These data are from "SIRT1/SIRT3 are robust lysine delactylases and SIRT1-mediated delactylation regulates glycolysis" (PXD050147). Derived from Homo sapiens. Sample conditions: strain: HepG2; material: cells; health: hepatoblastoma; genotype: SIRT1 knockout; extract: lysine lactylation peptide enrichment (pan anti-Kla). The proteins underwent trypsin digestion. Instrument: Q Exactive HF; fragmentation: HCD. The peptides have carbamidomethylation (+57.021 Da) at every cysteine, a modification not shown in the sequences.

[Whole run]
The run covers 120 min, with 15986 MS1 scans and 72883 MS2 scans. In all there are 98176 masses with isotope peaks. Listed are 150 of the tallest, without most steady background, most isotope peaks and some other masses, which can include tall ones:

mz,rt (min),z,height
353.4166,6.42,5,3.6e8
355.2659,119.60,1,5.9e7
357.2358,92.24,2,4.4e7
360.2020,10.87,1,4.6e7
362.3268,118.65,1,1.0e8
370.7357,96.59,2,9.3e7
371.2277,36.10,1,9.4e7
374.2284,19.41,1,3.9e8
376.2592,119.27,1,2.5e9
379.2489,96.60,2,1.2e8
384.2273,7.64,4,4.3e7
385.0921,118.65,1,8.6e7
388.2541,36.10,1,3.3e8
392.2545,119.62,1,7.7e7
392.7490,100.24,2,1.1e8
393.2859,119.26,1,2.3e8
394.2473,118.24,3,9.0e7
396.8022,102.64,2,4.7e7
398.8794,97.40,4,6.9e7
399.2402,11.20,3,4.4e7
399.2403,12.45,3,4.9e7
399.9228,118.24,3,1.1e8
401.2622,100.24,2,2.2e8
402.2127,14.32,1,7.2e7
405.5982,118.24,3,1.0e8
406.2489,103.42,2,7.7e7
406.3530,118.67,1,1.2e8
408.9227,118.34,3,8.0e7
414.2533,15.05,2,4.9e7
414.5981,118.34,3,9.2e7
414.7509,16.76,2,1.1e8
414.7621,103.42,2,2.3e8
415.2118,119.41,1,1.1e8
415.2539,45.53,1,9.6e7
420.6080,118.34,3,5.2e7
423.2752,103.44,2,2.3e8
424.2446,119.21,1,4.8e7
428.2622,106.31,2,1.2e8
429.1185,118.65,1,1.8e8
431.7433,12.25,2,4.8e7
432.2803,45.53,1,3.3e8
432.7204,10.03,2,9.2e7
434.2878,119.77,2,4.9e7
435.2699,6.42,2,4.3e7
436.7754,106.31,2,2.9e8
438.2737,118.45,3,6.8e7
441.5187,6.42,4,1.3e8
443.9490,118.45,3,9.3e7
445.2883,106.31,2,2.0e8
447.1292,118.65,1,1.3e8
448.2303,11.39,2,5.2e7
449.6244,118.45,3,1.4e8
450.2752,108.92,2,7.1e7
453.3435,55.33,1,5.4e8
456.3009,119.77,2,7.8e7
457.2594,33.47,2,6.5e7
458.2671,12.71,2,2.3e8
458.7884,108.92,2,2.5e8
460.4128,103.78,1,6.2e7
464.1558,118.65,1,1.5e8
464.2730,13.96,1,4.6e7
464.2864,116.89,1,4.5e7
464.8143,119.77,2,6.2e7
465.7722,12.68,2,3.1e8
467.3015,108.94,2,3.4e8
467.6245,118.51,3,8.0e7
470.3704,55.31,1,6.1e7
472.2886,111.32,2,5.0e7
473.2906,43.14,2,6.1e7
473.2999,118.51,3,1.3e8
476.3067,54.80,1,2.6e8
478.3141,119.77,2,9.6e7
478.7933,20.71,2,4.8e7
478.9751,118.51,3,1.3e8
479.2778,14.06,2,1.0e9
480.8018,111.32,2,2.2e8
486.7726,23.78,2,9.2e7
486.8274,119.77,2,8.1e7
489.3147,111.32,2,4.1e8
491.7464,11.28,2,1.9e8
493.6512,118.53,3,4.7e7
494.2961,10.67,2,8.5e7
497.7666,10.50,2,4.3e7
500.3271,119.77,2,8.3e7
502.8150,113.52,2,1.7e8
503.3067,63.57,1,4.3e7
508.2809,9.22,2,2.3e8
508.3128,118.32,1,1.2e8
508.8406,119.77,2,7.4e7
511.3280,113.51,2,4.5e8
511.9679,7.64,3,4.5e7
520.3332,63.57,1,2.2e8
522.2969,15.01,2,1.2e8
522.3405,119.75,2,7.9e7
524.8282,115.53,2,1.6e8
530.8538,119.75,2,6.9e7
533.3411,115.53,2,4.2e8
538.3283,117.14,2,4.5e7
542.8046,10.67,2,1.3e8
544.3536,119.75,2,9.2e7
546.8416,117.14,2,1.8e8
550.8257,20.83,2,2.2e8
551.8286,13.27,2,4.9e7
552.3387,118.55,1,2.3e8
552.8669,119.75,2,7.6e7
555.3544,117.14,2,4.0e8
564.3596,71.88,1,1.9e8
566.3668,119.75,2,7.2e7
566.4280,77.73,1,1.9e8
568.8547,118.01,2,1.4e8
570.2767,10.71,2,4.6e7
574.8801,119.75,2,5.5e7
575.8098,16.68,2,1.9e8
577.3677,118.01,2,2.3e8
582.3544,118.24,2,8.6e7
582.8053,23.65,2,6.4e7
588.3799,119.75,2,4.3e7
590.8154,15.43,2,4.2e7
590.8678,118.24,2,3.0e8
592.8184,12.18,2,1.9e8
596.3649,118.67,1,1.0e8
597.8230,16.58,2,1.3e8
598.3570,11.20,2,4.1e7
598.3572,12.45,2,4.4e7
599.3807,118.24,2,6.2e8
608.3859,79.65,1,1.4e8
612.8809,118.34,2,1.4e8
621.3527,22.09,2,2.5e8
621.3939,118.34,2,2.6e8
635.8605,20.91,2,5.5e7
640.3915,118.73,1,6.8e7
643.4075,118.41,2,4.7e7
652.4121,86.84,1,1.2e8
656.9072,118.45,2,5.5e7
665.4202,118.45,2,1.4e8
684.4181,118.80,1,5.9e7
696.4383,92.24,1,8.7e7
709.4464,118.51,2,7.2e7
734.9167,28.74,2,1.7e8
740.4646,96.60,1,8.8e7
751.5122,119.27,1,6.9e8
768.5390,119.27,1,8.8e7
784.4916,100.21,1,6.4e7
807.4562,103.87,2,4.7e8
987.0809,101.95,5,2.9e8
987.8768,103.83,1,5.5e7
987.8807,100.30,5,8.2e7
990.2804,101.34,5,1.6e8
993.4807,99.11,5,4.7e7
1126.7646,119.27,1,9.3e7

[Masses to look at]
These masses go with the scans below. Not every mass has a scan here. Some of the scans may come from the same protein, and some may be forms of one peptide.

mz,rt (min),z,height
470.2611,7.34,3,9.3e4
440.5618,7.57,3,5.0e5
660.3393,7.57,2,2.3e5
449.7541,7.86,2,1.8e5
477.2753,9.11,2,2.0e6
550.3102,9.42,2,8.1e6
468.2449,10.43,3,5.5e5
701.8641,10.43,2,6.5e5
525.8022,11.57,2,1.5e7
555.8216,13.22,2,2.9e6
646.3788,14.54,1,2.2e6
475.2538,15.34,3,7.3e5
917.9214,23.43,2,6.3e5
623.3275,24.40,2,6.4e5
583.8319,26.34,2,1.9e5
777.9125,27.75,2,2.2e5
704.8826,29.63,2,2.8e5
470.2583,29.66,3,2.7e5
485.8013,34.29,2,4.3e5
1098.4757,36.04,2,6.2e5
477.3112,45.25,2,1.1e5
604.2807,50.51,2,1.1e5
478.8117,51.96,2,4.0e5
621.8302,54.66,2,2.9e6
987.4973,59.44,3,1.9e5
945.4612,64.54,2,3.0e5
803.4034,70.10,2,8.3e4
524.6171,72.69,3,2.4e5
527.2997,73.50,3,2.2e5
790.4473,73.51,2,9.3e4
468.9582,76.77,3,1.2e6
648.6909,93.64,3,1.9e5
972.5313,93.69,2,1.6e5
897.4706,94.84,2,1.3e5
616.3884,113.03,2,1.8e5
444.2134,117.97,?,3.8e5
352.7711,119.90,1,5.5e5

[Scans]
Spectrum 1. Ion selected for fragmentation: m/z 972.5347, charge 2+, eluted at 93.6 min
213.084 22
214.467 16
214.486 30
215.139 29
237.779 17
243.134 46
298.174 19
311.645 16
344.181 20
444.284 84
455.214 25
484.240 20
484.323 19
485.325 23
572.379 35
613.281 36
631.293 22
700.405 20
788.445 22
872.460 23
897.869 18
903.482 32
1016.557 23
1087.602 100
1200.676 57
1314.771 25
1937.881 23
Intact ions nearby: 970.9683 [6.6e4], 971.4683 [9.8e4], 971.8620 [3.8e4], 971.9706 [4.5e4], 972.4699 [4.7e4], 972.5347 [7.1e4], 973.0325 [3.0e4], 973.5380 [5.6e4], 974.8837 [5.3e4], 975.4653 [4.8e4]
Fragment annotation: y3 = 444.284, y4 = 572.379, y6 = 788.445, y7 = 903.482, y8 = 1016.557, y9 = 1087.602, y10 = 1200.676, b3 = 344.181, b6 = 631.293, b2-H2O = 213.084, b4-H2O = 455.214, b6-H2O = 613.281, internal TL = 215.139, internal LE = 243.134, internal PK(lac) = 298.174
Peptide: ETLESALIALDSEKPK(lac)K (prob. 0.85)
From: Histone-lysine N-methyltransferase EHMT1 (EHMT1, Q9H9B1)

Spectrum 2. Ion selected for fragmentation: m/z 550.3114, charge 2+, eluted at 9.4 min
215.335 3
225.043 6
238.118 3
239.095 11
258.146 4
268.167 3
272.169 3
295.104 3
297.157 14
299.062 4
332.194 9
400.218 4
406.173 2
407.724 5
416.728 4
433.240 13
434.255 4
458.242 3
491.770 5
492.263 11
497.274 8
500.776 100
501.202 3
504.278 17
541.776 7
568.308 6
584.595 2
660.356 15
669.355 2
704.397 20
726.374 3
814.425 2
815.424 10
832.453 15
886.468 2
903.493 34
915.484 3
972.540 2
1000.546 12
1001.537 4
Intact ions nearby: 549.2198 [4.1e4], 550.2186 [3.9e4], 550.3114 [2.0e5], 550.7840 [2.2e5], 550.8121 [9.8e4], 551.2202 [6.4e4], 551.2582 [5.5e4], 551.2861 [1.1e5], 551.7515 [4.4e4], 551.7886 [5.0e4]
Fragment annotation: y3 = 332.194, y4 = 433.240, y5 = 504.278, y6 = 704.397, y7 = 832.453, y7(2+) = 416.728, y8 = 903.493, y9 = 1000.546, y9(2+) = 500.776, b3 = 268.167, y2-NH3 = 258.146, y7-NH3 = 815.424, y7-H2O(2+) = 407.724, y8-NH3 = 886.468, y9-H2O(2+) = 491.770, y9-NH3(2+) = 492.263, internal PAQ = 297.157, internal AQK(lac) = 400.218, internal PAQK(lac) = 497.274, internal PAQK(lac)A = 568.308, internal PAQK(lac)AT = 669.355
Peptide: VPAQK(lac)ATGQK (prob. 0.75)
From: Large ribosomal subunit protein eL14 (RPL14, P50914), if the peptide is right

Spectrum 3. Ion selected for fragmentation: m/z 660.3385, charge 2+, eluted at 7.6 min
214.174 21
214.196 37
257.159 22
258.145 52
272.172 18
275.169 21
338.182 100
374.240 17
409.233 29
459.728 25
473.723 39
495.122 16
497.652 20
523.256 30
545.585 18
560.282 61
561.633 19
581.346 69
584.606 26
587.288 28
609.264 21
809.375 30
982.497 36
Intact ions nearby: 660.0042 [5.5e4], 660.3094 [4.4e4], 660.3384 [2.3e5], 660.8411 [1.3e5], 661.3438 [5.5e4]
Fragment annotation: y2 = 275.169, y3 = 374.240, y8 = 982.497, y9(2+) = 560.282, b2 = 338.182, b6 = 809.375, b7(2+) = 473.723, b8(2+) = 523.256, b9(2+) = 587.288, y2-H2O = 257.159, y2-NH3 = 258.145
Peptide: K(lac)HDEINHVQK (prob. 0.90)
From: Histone acetyltransferase KAT8 (KAT8, Q9H7Z6)

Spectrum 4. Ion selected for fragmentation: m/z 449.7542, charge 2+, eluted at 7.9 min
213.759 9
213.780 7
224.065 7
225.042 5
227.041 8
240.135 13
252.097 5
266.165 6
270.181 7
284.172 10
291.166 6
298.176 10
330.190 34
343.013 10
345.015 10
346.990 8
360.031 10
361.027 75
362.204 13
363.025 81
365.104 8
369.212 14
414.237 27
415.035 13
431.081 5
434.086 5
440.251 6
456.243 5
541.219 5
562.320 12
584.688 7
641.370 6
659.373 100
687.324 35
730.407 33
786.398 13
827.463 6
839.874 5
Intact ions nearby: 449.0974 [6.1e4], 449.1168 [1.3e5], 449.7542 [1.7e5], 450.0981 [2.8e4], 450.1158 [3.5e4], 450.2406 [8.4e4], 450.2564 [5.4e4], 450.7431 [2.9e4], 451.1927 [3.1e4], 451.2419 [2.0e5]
Fragment annotation: y3 = 291.166, y4 = 362.204, y5 = 562.320, y6 = 659.373, y6(2+) = 330.190, y7 = 730.407, y8 = 827.463, y8(2+) = 414.237, b3 = 240.135, internal APK(lac) = 369.212, internal APK(lac)A = 440.251, internal PK(lac)AS = 456.243
Peptide: APAPK(lac)ASGK (prob. 0.75)
From: Large ribosomal subunit protein eL14 (RPL14, P50914), if the peptide is right

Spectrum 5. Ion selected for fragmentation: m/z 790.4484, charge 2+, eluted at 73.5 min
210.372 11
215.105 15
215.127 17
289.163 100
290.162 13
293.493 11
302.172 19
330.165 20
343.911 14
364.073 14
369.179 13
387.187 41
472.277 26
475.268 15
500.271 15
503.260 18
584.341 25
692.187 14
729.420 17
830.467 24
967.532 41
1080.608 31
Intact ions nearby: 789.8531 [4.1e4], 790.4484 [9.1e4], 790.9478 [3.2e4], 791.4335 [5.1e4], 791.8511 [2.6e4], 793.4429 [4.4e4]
Fragment annotation: y2 = 289.163, y4 = 503.260, y6 = 729.420, y7 = 830.467, y8 = 967.532, y9 = 1080.608, b2 = 330.165, b3 = 387.187, b4 = 500.271, y8-H2O(2+) = 475.268, b3-H2O = 369.179, a2 = 302.172, a4 = 472.277
Peptide: K(lac)EGIIHTLIVDNR (prob. 0.90)
From: Fas apoptotic inhibitory molecule 1 (FAIM, Q9NVQ4)

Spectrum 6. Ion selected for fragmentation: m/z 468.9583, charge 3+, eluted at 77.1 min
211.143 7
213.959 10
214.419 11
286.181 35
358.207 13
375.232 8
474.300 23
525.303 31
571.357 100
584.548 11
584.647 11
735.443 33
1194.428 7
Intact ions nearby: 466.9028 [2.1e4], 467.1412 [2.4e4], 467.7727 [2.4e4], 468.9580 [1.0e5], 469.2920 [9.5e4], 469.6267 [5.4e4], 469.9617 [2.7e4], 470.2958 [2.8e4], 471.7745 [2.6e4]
Fragment annotation: y2 = 375.232, y3 = 474.300, y4 = 571.357, y4(2+) = 286.181, b5 = 525.303, b7 = 735.443, y2-NH3 = 358.207, internal LP = 211.143
Peptide: KGPELPLVPVK(lac)R (prob. 0.40)
From: U5 small nuclear ribonucleoprotein 40 kDa protein (SNRNP40, Q96DI7), if the peptide is right

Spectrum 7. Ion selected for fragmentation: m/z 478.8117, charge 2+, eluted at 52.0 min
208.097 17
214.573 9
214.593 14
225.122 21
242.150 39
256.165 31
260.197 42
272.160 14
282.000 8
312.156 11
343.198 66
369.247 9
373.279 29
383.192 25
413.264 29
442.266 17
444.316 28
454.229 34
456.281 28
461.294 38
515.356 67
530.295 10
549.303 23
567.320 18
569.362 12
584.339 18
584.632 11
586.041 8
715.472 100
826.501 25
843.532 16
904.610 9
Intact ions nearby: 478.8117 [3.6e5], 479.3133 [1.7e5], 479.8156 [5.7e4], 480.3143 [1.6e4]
Fragment annotation: y2 = 260.197, y3 = 373.279, y4 = 444.316, y5 = 515.356, y6 = 715.472, y7 = 843.532, b2 = 242.150, b3 = 442.266, b5 = 584.339, y7-NH3 = 826.501, b2-NH3 = 225.122, b5-NH3 = 567.320, internal AAL = 256.165, internal K(lac)A = 272.160, internal K(lac)AA = 343.198, internal K(lac)AAL = 456.281
Peptide: LQK(lac)AALLK (prob. 0.75)
From: Large ribosomal subunit protein eL14 (RPL14, P50914), if the peptide is right

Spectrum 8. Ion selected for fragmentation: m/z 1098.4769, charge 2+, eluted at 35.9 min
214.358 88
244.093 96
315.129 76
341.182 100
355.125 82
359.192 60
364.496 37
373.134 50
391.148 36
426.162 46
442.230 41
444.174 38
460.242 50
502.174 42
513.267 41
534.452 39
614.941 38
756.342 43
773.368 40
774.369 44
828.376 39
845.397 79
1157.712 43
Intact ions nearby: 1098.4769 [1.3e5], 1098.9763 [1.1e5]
Fragment annotation: y4 = 391.148, b3 = 359.192, b4 = 460.242, b7 = 774.369, b8 = 845.397, y3-H2O = 244.093, y4-H2O = 373.134, b3-H2O = 341.182, b4-H2O = 442.230, b5-H2O = 513.267, b7-H2O = 756.342, b8-NH3 = 828.376, internal AEN = 315.129, internal ENEA = 444.174
Peptide: ASK(lac)TAENATSGETLEENEAGD (prob. 0.40)
From: Proliferation-associated protein 2G4 (PA2G4, Q9UQ80), if the peptide is right

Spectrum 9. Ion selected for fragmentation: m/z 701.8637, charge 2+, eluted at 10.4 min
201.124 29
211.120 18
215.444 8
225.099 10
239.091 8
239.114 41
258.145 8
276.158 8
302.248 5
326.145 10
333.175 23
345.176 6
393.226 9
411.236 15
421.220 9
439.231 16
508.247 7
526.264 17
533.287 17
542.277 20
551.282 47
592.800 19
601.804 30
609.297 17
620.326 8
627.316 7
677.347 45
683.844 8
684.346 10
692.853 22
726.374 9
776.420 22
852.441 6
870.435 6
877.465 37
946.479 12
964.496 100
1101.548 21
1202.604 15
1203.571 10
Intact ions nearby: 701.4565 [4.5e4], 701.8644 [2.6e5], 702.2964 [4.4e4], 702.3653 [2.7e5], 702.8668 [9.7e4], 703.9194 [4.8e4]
Fragment annotation: y2 = 276.158, y3 = 333.175, y4 = 533.287, y5 = 620.326, y6 = 677.347, y7 = 776.420, y8 = 877.465, y9 = 964.496, y10 = 1101.548, y10(2+) = 551.282, y11 = 1202.604, y11(2+) = 601.804, b2 = 201.124, b4 = 439.231, b5 = 526.264, b6 = 627.316, b7 = 726.374, b9 = 870.435, y2-H2O = 258.145, y9-H2O = 946.479, y10-H2O(2+) = 542.277, y11-H2O(2+) = 592.800, b4-H2O = 421.220, b5-H2O = 508.247, b6-H2O = 609.297, a4 = 411.236, p-H2O(2+) = 692.853, internal TH-CO = 211.120, internal HS = 225.099, internal TH = 239.114, internal THS = 326.145, internal GSK(lac) = 345.176
Peptide: SITHSTVGSK(lac)GEK (prob. 0.90)
From: Histone-lysine N-methyltransferase EHMT1 (EHMT1, Q9H9B1)

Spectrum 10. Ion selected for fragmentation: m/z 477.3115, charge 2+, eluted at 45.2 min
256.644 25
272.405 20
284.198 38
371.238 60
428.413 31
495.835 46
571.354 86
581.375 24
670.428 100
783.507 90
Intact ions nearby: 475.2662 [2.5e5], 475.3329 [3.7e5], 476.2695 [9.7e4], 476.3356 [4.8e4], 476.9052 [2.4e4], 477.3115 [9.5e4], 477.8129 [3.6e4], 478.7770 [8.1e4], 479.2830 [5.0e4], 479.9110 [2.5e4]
Fragment annotation: y3 = 371.238, y4 = 571.354, y5 = 670.428, y6 = 783.507, b3 = 284.198
Peptide: AVIVK(lac)PVR (prob. 0.90)
From: Transcription factor AP-4 (TFAP4, Q01664)

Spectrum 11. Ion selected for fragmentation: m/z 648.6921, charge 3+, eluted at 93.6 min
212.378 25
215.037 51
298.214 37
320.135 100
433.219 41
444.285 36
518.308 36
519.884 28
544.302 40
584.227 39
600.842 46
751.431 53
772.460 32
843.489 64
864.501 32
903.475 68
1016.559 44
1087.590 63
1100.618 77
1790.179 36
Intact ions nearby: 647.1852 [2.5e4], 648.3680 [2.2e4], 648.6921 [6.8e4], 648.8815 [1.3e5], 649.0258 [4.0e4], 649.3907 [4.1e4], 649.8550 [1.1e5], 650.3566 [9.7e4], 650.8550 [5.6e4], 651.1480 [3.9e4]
Fragment annotation: y3 = 444.285, y7 = 903.475, y8 = 1016.559, y9 = 1087.590, y9(2+) = 544.302, y10(2+) = 600.842, internal ALI = 298.214
Peptide: ETLESALIALDSEKPK(lac)K (prob. 0.35)
From: Histone-lysine N-methyltransferase EHMT1 (EHMT1, Q9H9B1), if the peptide is right

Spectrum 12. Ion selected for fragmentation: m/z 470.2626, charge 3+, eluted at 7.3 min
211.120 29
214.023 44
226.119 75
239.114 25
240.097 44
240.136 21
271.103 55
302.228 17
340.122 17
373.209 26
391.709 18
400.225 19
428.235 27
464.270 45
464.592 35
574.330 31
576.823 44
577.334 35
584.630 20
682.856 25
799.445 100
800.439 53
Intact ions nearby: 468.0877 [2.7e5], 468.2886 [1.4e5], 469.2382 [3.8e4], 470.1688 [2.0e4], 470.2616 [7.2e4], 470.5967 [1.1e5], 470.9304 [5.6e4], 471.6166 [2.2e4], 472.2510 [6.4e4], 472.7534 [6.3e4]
Fragment annotation: nothing assigned
Peptide: unassigned

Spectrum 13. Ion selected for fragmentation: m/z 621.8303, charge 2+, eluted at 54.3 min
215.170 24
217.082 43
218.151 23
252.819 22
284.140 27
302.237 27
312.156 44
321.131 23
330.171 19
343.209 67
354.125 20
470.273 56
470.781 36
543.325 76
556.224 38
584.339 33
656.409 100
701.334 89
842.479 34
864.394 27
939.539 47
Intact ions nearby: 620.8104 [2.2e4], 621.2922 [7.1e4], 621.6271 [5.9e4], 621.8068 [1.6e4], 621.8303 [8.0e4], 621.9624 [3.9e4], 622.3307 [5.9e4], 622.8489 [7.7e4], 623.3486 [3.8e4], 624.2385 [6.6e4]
Fragment annotation: y3 = 343.209, y4 = 543.325, y5 = 656.409, y7 = 939.539, y7(2+) = 470.273, b2 = 217.082, internal PW = 284.140
Peptide: TDSPWIK(lac)PAR (prob. 0.90)
From: Histone-lysine N-methyltransferase EHMT1 (EHMT1, Q9H9B1)

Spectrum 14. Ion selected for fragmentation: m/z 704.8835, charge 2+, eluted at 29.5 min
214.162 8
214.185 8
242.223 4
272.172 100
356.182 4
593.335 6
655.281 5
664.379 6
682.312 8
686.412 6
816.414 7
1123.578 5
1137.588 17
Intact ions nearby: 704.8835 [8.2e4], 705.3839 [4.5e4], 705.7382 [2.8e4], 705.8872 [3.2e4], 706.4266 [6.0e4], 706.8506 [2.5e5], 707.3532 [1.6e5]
Fragment annotation: y2 = 272.172, y7 = 816.414, y10 = 1123.578, b6 = 593.335, b7 = 664.379, b11 = 1137.588
Peptide: SVVGLHAASK(lac)DPR (prob. 0.40)
From: Histone-lysine N-methyltransferase EHMT1 (EHMT1, Q9H9B1), if the peptide is right

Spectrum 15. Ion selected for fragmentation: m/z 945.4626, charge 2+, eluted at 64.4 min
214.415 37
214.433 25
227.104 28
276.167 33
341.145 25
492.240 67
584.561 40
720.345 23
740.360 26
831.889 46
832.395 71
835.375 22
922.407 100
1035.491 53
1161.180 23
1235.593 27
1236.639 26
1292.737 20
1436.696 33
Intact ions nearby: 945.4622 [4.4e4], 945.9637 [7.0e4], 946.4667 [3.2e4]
Fragment annotation: y2 = 276.167, y4 = 492.240, y6 = 720.345, y7 = 835.375, y8 = 922.407, y9 = 1035.491, y10 = 1235.593, y12 = 1436.696, y14(2+) = 831.889, internal PE = 227.104, internal NPE = 341.145, y14(2+) isotope = 832.395
Peptide: INPENSK(lac)LSDLDSETR (prob. 0.75)
From: Nuclear migration protein nudC (NUDC, Q9Y266), if the peptide is right

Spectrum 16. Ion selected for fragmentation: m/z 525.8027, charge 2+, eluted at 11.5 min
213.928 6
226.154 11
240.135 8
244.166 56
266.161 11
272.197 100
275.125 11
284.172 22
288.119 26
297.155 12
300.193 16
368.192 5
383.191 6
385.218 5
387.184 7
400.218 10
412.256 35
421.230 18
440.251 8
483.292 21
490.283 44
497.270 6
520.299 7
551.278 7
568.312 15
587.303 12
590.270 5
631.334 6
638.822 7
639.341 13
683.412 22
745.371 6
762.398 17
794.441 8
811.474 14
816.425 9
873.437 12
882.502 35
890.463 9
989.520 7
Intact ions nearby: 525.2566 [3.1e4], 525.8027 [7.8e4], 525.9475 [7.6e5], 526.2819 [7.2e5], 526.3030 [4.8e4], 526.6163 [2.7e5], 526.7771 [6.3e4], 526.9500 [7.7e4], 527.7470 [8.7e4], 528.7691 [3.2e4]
Fragment annotation: y2 = 244.166, y4 = 412.256, y5 = 483.292, y6 = 683.412, y7 = 811.474, y8 = 882.502, y9(2+) = 490.283, b3 = 240.135, b4 = 368.192, b5 = 568.312, b6 = 639.341, y2-H2O = 226.154, y7-NH3 = 794.441, b5-NH3 = 551.278, internal PAQ = 297.155, internal AQK(lac) = 400.218, internal K(lac)APA = 440.251, internal PAQK(lac) = 497.270
Peptide: APAQK(lac)APAPK (prob. 0.75)
From: Large ribosomal subunit protein eL14 (RPL14, P50914), if the peptide is right

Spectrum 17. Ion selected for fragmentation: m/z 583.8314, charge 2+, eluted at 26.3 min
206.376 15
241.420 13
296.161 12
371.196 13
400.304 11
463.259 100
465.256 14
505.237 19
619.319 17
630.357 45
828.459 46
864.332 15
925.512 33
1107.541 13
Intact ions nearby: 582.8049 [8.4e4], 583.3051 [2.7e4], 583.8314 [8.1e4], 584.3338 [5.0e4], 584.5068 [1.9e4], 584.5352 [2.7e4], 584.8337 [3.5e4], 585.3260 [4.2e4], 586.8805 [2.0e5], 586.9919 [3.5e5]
Fragment annotation: y5 = 630.357, y7 = 828.459, y8 = 925.512, y8(2+) = 463.259, internal PPT = 296.161
Peptide: AVAPPTPASK(lac)R (prob. 0.40)
From: Chromobox protein homolog 2 (CBX2, Q14781), if the peptide is right

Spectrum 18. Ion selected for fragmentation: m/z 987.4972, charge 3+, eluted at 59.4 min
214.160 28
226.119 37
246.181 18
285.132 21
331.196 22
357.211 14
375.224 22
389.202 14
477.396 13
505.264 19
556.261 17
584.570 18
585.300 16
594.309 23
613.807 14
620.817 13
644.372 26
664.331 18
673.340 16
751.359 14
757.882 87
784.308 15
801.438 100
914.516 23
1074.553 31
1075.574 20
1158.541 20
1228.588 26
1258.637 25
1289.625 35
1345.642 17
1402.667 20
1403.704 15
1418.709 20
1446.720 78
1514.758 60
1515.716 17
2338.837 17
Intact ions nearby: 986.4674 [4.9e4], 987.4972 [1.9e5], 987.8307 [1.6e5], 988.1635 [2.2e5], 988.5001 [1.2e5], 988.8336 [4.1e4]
Fragment annotation: y2 = 246.181, y3 = 375.224, y7 = 801.438, y8 = 914.516, y9 = 1074.553, y13 = 1514.758, y13(2+) = 757.882, b3 = 389.202, b5 = 644.372, b11(2+) = 594.309, b12 = 1258.637, b13(2+) = 673.340, b14 = 1446.720, y3-H2O = 357.211, b11-H2O(2+) = 585.300, b12-H2O(2+) = 620.817, b13-H2O(2+) = 664.331, b23-NH3(2+) = 1228.588, internal PQ = 226.119, internal PSEIE = 556.261
Peptide: TSK(lac)VRPSTGNSASTPQSQCLPSEIEVK (prob. 0.40)
From: Anaphase-promoting complex subunit 7 (ANAPC7, Q9UJX3), if the peptide is right

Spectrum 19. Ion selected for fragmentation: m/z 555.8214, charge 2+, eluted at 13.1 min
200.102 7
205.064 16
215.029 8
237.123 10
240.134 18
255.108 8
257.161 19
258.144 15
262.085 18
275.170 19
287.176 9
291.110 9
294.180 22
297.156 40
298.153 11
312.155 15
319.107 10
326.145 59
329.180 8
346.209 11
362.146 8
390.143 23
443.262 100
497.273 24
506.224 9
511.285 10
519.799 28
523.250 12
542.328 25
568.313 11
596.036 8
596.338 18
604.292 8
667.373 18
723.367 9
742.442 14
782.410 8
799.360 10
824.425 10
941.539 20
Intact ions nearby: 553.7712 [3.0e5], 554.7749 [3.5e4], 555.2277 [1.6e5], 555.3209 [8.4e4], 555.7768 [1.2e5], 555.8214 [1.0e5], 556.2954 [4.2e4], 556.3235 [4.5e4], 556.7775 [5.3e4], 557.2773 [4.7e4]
Fragment annotation: y2 = 275.170, y3 = 346.209, y4 = 443.262, y5 = 542.328, y6 = 742.442, y8 = 941.539, y9(2+) = 519.799, b3 = 240.134, b5 = 568.313, b6 = 667.373, y2-H2O = 257.161, y2-NH3 = 258.144, y3-NH3 = 329.180, y9-NH3(2+) = 511.285, internal AQ = 200.102, internal PAQ = 297.156, internal PAQK(lac) = 497.273, internal PAQK(lac)V = 596.338
Peptide: APAQK(lac)VPAQK selected as M+1 (prob. 0.90)
From: Large ribosomal subunit protein eL14 (RPL14, P50914)

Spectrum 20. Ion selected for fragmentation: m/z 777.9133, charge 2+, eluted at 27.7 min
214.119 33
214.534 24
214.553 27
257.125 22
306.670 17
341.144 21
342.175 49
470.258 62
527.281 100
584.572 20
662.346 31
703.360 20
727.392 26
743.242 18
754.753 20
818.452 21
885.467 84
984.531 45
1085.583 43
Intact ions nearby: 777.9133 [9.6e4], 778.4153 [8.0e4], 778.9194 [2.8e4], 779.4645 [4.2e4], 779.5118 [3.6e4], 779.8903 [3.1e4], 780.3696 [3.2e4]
Fragment annotation: y4 = 470.258, y5 = 527.281, y6 = 727.392, y8 = 885.467, y9 = 984.531, y10 = 1085.583, b2 = 214.119, b3 = 342.175, y12-H2O(2+) = 662.346, internal QQ = 257.125
Peptide: NVQQTVSAK(lac)GPPEK (prob. 0.75)
From: Mediator of RNA polymerase II transcription subunit 6 (MED6, O75586), if the peptide is right

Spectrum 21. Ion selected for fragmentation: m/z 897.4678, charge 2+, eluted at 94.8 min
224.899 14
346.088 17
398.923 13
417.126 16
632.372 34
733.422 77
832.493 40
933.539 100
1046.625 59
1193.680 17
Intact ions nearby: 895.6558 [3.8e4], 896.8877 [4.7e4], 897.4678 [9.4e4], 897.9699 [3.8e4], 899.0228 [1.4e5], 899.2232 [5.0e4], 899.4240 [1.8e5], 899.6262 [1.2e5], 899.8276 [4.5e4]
Fragment annotation: y5 = 632.372, y6 = 733.422, y7 = 832.493, y8 = 933.539, y9 = 1046.625, y10 = 1193.680, internal DDD = 346.088, internal ADDD = 417.126
Peptide: ALADDDFLTVTGK(lac)TVR (prob. 0.40)
From: DNA replication licensing factor MCM4 (MCM4, P33991), if the peptide is right

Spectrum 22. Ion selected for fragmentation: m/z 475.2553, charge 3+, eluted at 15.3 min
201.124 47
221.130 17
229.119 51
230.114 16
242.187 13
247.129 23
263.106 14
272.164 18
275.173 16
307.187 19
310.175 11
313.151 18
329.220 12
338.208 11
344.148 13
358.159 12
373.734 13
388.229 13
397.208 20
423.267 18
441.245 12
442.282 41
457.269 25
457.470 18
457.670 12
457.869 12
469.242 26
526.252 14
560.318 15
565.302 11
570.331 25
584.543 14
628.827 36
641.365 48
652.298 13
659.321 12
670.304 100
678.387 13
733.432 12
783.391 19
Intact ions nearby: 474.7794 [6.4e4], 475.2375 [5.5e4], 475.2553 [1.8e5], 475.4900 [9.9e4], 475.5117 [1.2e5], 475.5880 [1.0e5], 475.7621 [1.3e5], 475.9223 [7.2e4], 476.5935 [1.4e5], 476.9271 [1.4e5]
Fragment annotation: y2 = 310.175, y3 = 397.208, y4 = 526.252, y6 = 670.304, y7 = 783.391, b2 = 329.220, b5 = 570.331, b6 = 641.365, y6-H2O = 652.298, b9-NH3(2+) = 441.245, p-H2O(3+) = 469.242, internal PSGA = 313.151
Peptide: K(lac)KPSGALGSESYK (prob. 0.70) or KK(lac)PSGALGSESYK (prob. 0.20)
Too few site-determining ions to place the modification firmly.
From: Histone-lysine N-methyltransferase EHMT1 (EHMT1, Q9H9B1)

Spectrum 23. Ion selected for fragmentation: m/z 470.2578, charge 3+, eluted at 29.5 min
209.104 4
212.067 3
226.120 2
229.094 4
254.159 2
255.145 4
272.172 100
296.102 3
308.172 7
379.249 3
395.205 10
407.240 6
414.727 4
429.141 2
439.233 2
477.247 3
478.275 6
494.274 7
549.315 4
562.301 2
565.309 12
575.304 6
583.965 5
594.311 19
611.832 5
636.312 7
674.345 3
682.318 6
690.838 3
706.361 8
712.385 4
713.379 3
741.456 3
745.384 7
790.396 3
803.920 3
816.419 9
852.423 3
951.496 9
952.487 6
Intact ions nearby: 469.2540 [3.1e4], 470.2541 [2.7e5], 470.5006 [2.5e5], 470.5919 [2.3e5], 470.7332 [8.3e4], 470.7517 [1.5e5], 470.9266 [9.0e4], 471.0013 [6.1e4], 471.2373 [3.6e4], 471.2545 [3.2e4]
Fragment annotation: y2 = 272.172, y5 = 674.345, y6 = 745.384, y7 = 816.419, y8(2+) = 477.247, y10(2+) = 562.301, y11(2+) = 611.832, y2-H2O = 254.159, y2-NH3 = 255.145, internal HA = 209.104, internal GLH = 308.172, internal VGLH = 407.240
Peptide: SVVGLHAASK(lac)DPR (prob. 0.85)
From: Histone-lysine N-methyltransferase EHMT1 (EHMT1, Q9H9B1)

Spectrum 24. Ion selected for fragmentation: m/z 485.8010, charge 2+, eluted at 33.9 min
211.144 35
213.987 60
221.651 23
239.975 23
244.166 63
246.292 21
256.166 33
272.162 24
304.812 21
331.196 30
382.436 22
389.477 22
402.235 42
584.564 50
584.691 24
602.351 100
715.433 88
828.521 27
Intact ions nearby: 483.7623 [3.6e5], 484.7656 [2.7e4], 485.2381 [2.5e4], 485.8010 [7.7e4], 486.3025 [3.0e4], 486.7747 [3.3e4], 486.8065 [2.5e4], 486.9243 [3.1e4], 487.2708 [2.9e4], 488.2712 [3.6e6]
Fragment annotation: y2 = 244.166, y3 = 331.196, y4 = 402.235, y5 = 602.351, y6 = 715.433, y7 = 828.521, b3 = 256.166, internal K(lac)A = 272.162
Peptide: AALLK(lac)ASPK (prob. 0.75)
From: Large ribosomal subunit protein eL14 (RPL14, P50914), if the peptide is right

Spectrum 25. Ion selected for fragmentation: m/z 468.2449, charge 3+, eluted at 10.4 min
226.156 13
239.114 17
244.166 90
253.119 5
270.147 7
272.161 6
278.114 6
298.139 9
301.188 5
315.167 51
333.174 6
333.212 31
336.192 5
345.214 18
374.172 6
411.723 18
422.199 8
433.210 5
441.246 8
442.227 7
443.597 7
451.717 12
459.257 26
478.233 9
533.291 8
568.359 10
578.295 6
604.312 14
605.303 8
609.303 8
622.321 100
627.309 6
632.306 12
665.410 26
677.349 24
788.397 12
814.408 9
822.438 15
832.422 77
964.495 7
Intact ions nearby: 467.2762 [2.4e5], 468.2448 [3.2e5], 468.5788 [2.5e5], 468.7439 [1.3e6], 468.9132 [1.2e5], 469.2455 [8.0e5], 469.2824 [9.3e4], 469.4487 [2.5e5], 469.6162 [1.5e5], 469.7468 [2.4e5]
Fragment annotation: y3 = 333.174, y4 = 533.291, y6 = 677.349, y9 = 964.495, b6 = 627.309, y3-H2O = 315.167, b6-H2O = 609.303
Peptide: SITHSTVGSK(lac)GEK (prob. 0.40)
From: Histone-lysine N-methyltransferase EHMT1 (EHMT1, Q9H9B1), if the peptide is right

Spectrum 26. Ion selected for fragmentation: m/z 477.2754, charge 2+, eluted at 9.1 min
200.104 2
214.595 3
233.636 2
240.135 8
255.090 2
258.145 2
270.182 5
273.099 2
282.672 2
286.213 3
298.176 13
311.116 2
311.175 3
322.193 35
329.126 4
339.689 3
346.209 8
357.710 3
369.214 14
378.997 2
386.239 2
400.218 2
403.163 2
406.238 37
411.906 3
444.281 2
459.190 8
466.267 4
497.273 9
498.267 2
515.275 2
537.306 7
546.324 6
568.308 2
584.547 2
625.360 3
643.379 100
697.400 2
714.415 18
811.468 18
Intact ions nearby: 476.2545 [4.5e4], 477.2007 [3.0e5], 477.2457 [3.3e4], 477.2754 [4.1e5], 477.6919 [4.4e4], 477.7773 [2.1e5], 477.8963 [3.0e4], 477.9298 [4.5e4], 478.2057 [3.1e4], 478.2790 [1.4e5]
Fragment annotation: y3 = 346.209, y4 = 546.324, y5 = 643.379, y5(2+) = 322.193, y6 = 714.415, y6(2+) = 357.710, y7 = 811.468, y7(2+) = 406.238, b3 = 240.135, b4 = 311.175, y2-NH3 = 258.145, internal AQ = 200.104, internal PK(lac)-CO = 270.182, internal PK(lac) = 298.176, internal APK(lac) = 369.214, internal K(lac)AQ = 400.218, internal PAPK(lac) = 466.267, internal PK(lac)AQ = 497.273, internal PAPK(lac)A = 537.306
Peptide: AAPAPK(lac)AQK (prob. 0.75)
From: Large ribosomal subunit protein eL14 (RPL14, P50914), if the peptide is right

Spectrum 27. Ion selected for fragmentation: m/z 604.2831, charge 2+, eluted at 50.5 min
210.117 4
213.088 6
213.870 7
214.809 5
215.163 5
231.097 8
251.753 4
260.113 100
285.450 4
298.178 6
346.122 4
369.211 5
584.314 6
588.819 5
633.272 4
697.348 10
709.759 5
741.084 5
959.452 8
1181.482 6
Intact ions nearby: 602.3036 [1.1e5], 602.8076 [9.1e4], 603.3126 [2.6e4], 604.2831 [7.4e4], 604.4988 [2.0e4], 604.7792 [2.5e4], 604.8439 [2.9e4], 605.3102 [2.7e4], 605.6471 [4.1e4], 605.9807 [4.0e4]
Fragment annotation: b2 = 298.178, b3 = 369.211, b7 = 697.348, b9 = 959.452, y2-H2O = 231.097, y3-H2O = 346.122
Peptide: K(lac)PAGGVDFDET (prob. 0.40)
From: Protein PAXX (PAXX, Q9BUH6), if the peptide is right

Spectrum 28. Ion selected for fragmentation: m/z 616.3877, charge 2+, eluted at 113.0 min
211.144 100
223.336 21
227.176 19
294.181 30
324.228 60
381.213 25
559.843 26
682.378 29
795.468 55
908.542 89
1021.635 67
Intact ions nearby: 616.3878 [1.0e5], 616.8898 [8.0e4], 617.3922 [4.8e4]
Fragment annotation: y2 = 294.181, y3 = 381.213, y6 = 682.378, y7 = 795.468, y8 = 908.542, y9 = 1021.635, y10(2+) = 559.843, b2 = 211.144, b3 = 324.228, internal LL = 227.176
Peptide: IPLLLTSLSFK (prob. 0.99)
From: Protein RRP5 homolog (PDCD11, Q14690)

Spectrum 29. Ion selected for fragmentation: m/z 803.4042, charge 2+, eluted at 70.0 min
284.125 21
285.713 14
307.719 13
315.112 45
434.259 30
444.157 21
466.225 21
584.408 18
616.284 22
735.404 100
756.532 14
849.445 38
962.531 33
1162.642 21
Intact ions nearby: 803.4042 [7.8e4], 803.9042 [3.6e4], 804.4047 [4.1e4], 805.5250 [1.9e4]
Fragment annotation: y3 = 434.259, y6 = 735.404, y7 = 849.445, y8 = 962.531, y10 = 1162.642, b3 = 315.112, b4 = 444.157, internal PGE = 284.125
Peptide: CPGESLINPGFK(lac)SK (prob. 0.35)
From: Protein PAXX (PAXX, Q9BUH6), if the peptide is right

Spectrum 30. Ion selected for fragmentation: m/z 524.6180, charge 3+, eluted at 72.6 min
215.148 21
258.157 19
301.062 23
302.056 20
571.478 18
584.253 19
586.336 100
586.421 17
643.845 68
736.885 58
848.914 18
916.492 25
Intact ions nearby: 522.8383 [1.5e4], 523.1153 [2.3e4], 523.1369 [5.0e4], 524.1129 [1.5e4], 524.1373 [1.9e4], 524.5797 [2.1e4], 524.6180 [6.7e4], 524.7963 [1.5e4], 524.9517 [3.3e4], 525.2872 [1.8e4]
Fragment annotation: y7 = 916.492, y9(2+) = 586.336, y10(2+) = 643.845, y11(2+) = 736.885, a2 = 258.157
Peptide: VWDVRPFAPK(lac)ER (prob. 0.30)
From: U5 small nuclear ribonucleoprotein 40 kDa protein (SNRNP40, Q96DI7), if the peptide is right

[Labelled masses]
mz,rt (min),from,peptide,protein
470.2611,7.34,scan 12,no label,-
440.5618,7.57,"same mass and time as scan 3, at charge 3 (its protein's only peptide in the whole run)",K(lac)HDEINHVQK,KAT8 (rests on one peptide)
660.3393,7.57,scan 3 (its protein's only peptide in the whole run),K(lac)HDEINHVQK,KAT8 (rests on one peptide)
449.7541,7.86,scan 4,APAPK(lac)ASGK (uncertain),"RPL14, if the peptide is right"
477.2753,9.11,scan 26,AAPAPK(lac)AQK (uncertain),"RPL14, if the peptide is right"
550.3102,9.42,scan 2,VPAQK(lac)ATGQK (uncertain),"RPL14, if the peptide is right"
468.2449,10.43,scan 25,SITHSTVGSK(lac)GEK (only a guess),"EHMT1, if the peptide is right"
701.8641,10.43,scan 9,SITHSTVGSK(lac)GEK,EHMT1
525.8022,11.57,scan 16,APAQK(lac)APAPK (uncertain),"RPL14, if the peptide is right"
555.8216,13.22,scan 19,APAQK(lac)VPAQK selected as M+1,RPL14
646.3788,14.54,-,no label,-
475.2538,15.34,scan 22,K(lac)KPSGALGSESYK (site uncertain),EHMT1
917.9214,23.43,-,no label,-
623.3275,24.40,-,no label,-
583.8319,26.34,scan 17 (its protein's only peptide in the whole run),AVAPPTPASK(lac)R (only a guess),"CBX2, if the peptide is right (rests on one peptide)"
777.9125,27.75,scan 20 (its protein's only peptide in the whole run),NVQQTVSAK(lac)GPPEK (uncertain),"MED6, if the peptide is right (rests on one peptide)"
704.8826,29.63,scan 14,SVVGLHAASK(lac)DPR (only a guess),"EHMT1, if the peptide is right"
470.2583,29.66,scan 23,SVVGLHAASK(lac)DPR,EHMT1
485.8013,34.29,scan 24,AALLK(lac)ASPK (uncertain),"RPL14, if the peptide is right"
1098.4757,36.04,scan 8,ASK(lac)TAENATSGETLEENEAGD (only a guess),"PA2G4, if the peptide is right"
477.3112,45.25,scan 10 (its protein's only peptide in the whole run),AVIVK(lac)PVR,TFAP4 (rests on one peptide)
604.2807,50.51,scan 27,K(lac)PAGGVDFDET (only a guess),"PAXX, if the peptide is right"
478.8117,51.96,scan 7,LQK(lac)AALLK (uncertain),"RPL14, if the peptide is right"
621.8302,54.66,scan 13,TDSPWIK(lac)PAR,EHMT1
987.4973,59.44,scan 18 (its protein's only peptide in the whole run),TSK(lac)VRPSTGNSASTPQSQCLPSEIEVK (only a guess),"ANAPC7, if the peptide is right (rests on one peptide)"
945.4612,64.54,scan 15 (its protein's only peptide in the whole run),INPENSK(lac)LSDLDSETR (uncertain),"NUDC, if the peptide is right (rests on one peptide)"
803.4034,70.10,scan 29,CPGESLINPGFK(lac)SK (only a guess),"PAXX, if the peptide is right"
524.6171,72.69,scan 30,VWDVRPFAPK(lac)ER (only a guess),"SNRNP40, if the peptide is right"
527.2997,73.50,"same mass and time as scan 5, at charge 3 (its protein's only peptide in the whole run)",K(lac)EGIIHTLIVDNR,FAIM (rests on one peptide)
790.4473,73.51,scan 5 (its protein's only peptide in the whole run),K(lac)EGIIHTLIVDNR,FAIM (rests on one peptide)
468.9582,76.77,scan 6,KGPELPLVPVK(lac)R (only a guess),"SNRNP40, if the peptide is right"
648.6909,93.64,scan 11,ETLESALIALDSEKPK(lac)K (only a guess),"EHMT1, if the peptide is right"
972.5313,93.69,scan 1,ETLESALIALDSEKPK(lac)K,EHMT1
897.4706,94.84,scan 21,ALADDDFLTVTGK(lac)TVR (only a guess),"MCM4, if the peptide is right"
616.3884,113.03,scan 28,IPLLLTSLSFK,PDCD11
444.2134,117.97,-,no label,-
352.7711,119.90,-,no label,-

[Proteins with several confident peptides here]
- Scans 1, 9, 13, 22 and 23: 5 peptides of Histone-lysine N-methyltransferase EHMT1 (EHMT1, Q9H9B1). These scans cover residues 210-222, 318-330, 433-442, 450-462 and 718-734 of its 1298 residues. Scans 11, 14 and 25 may belong here too.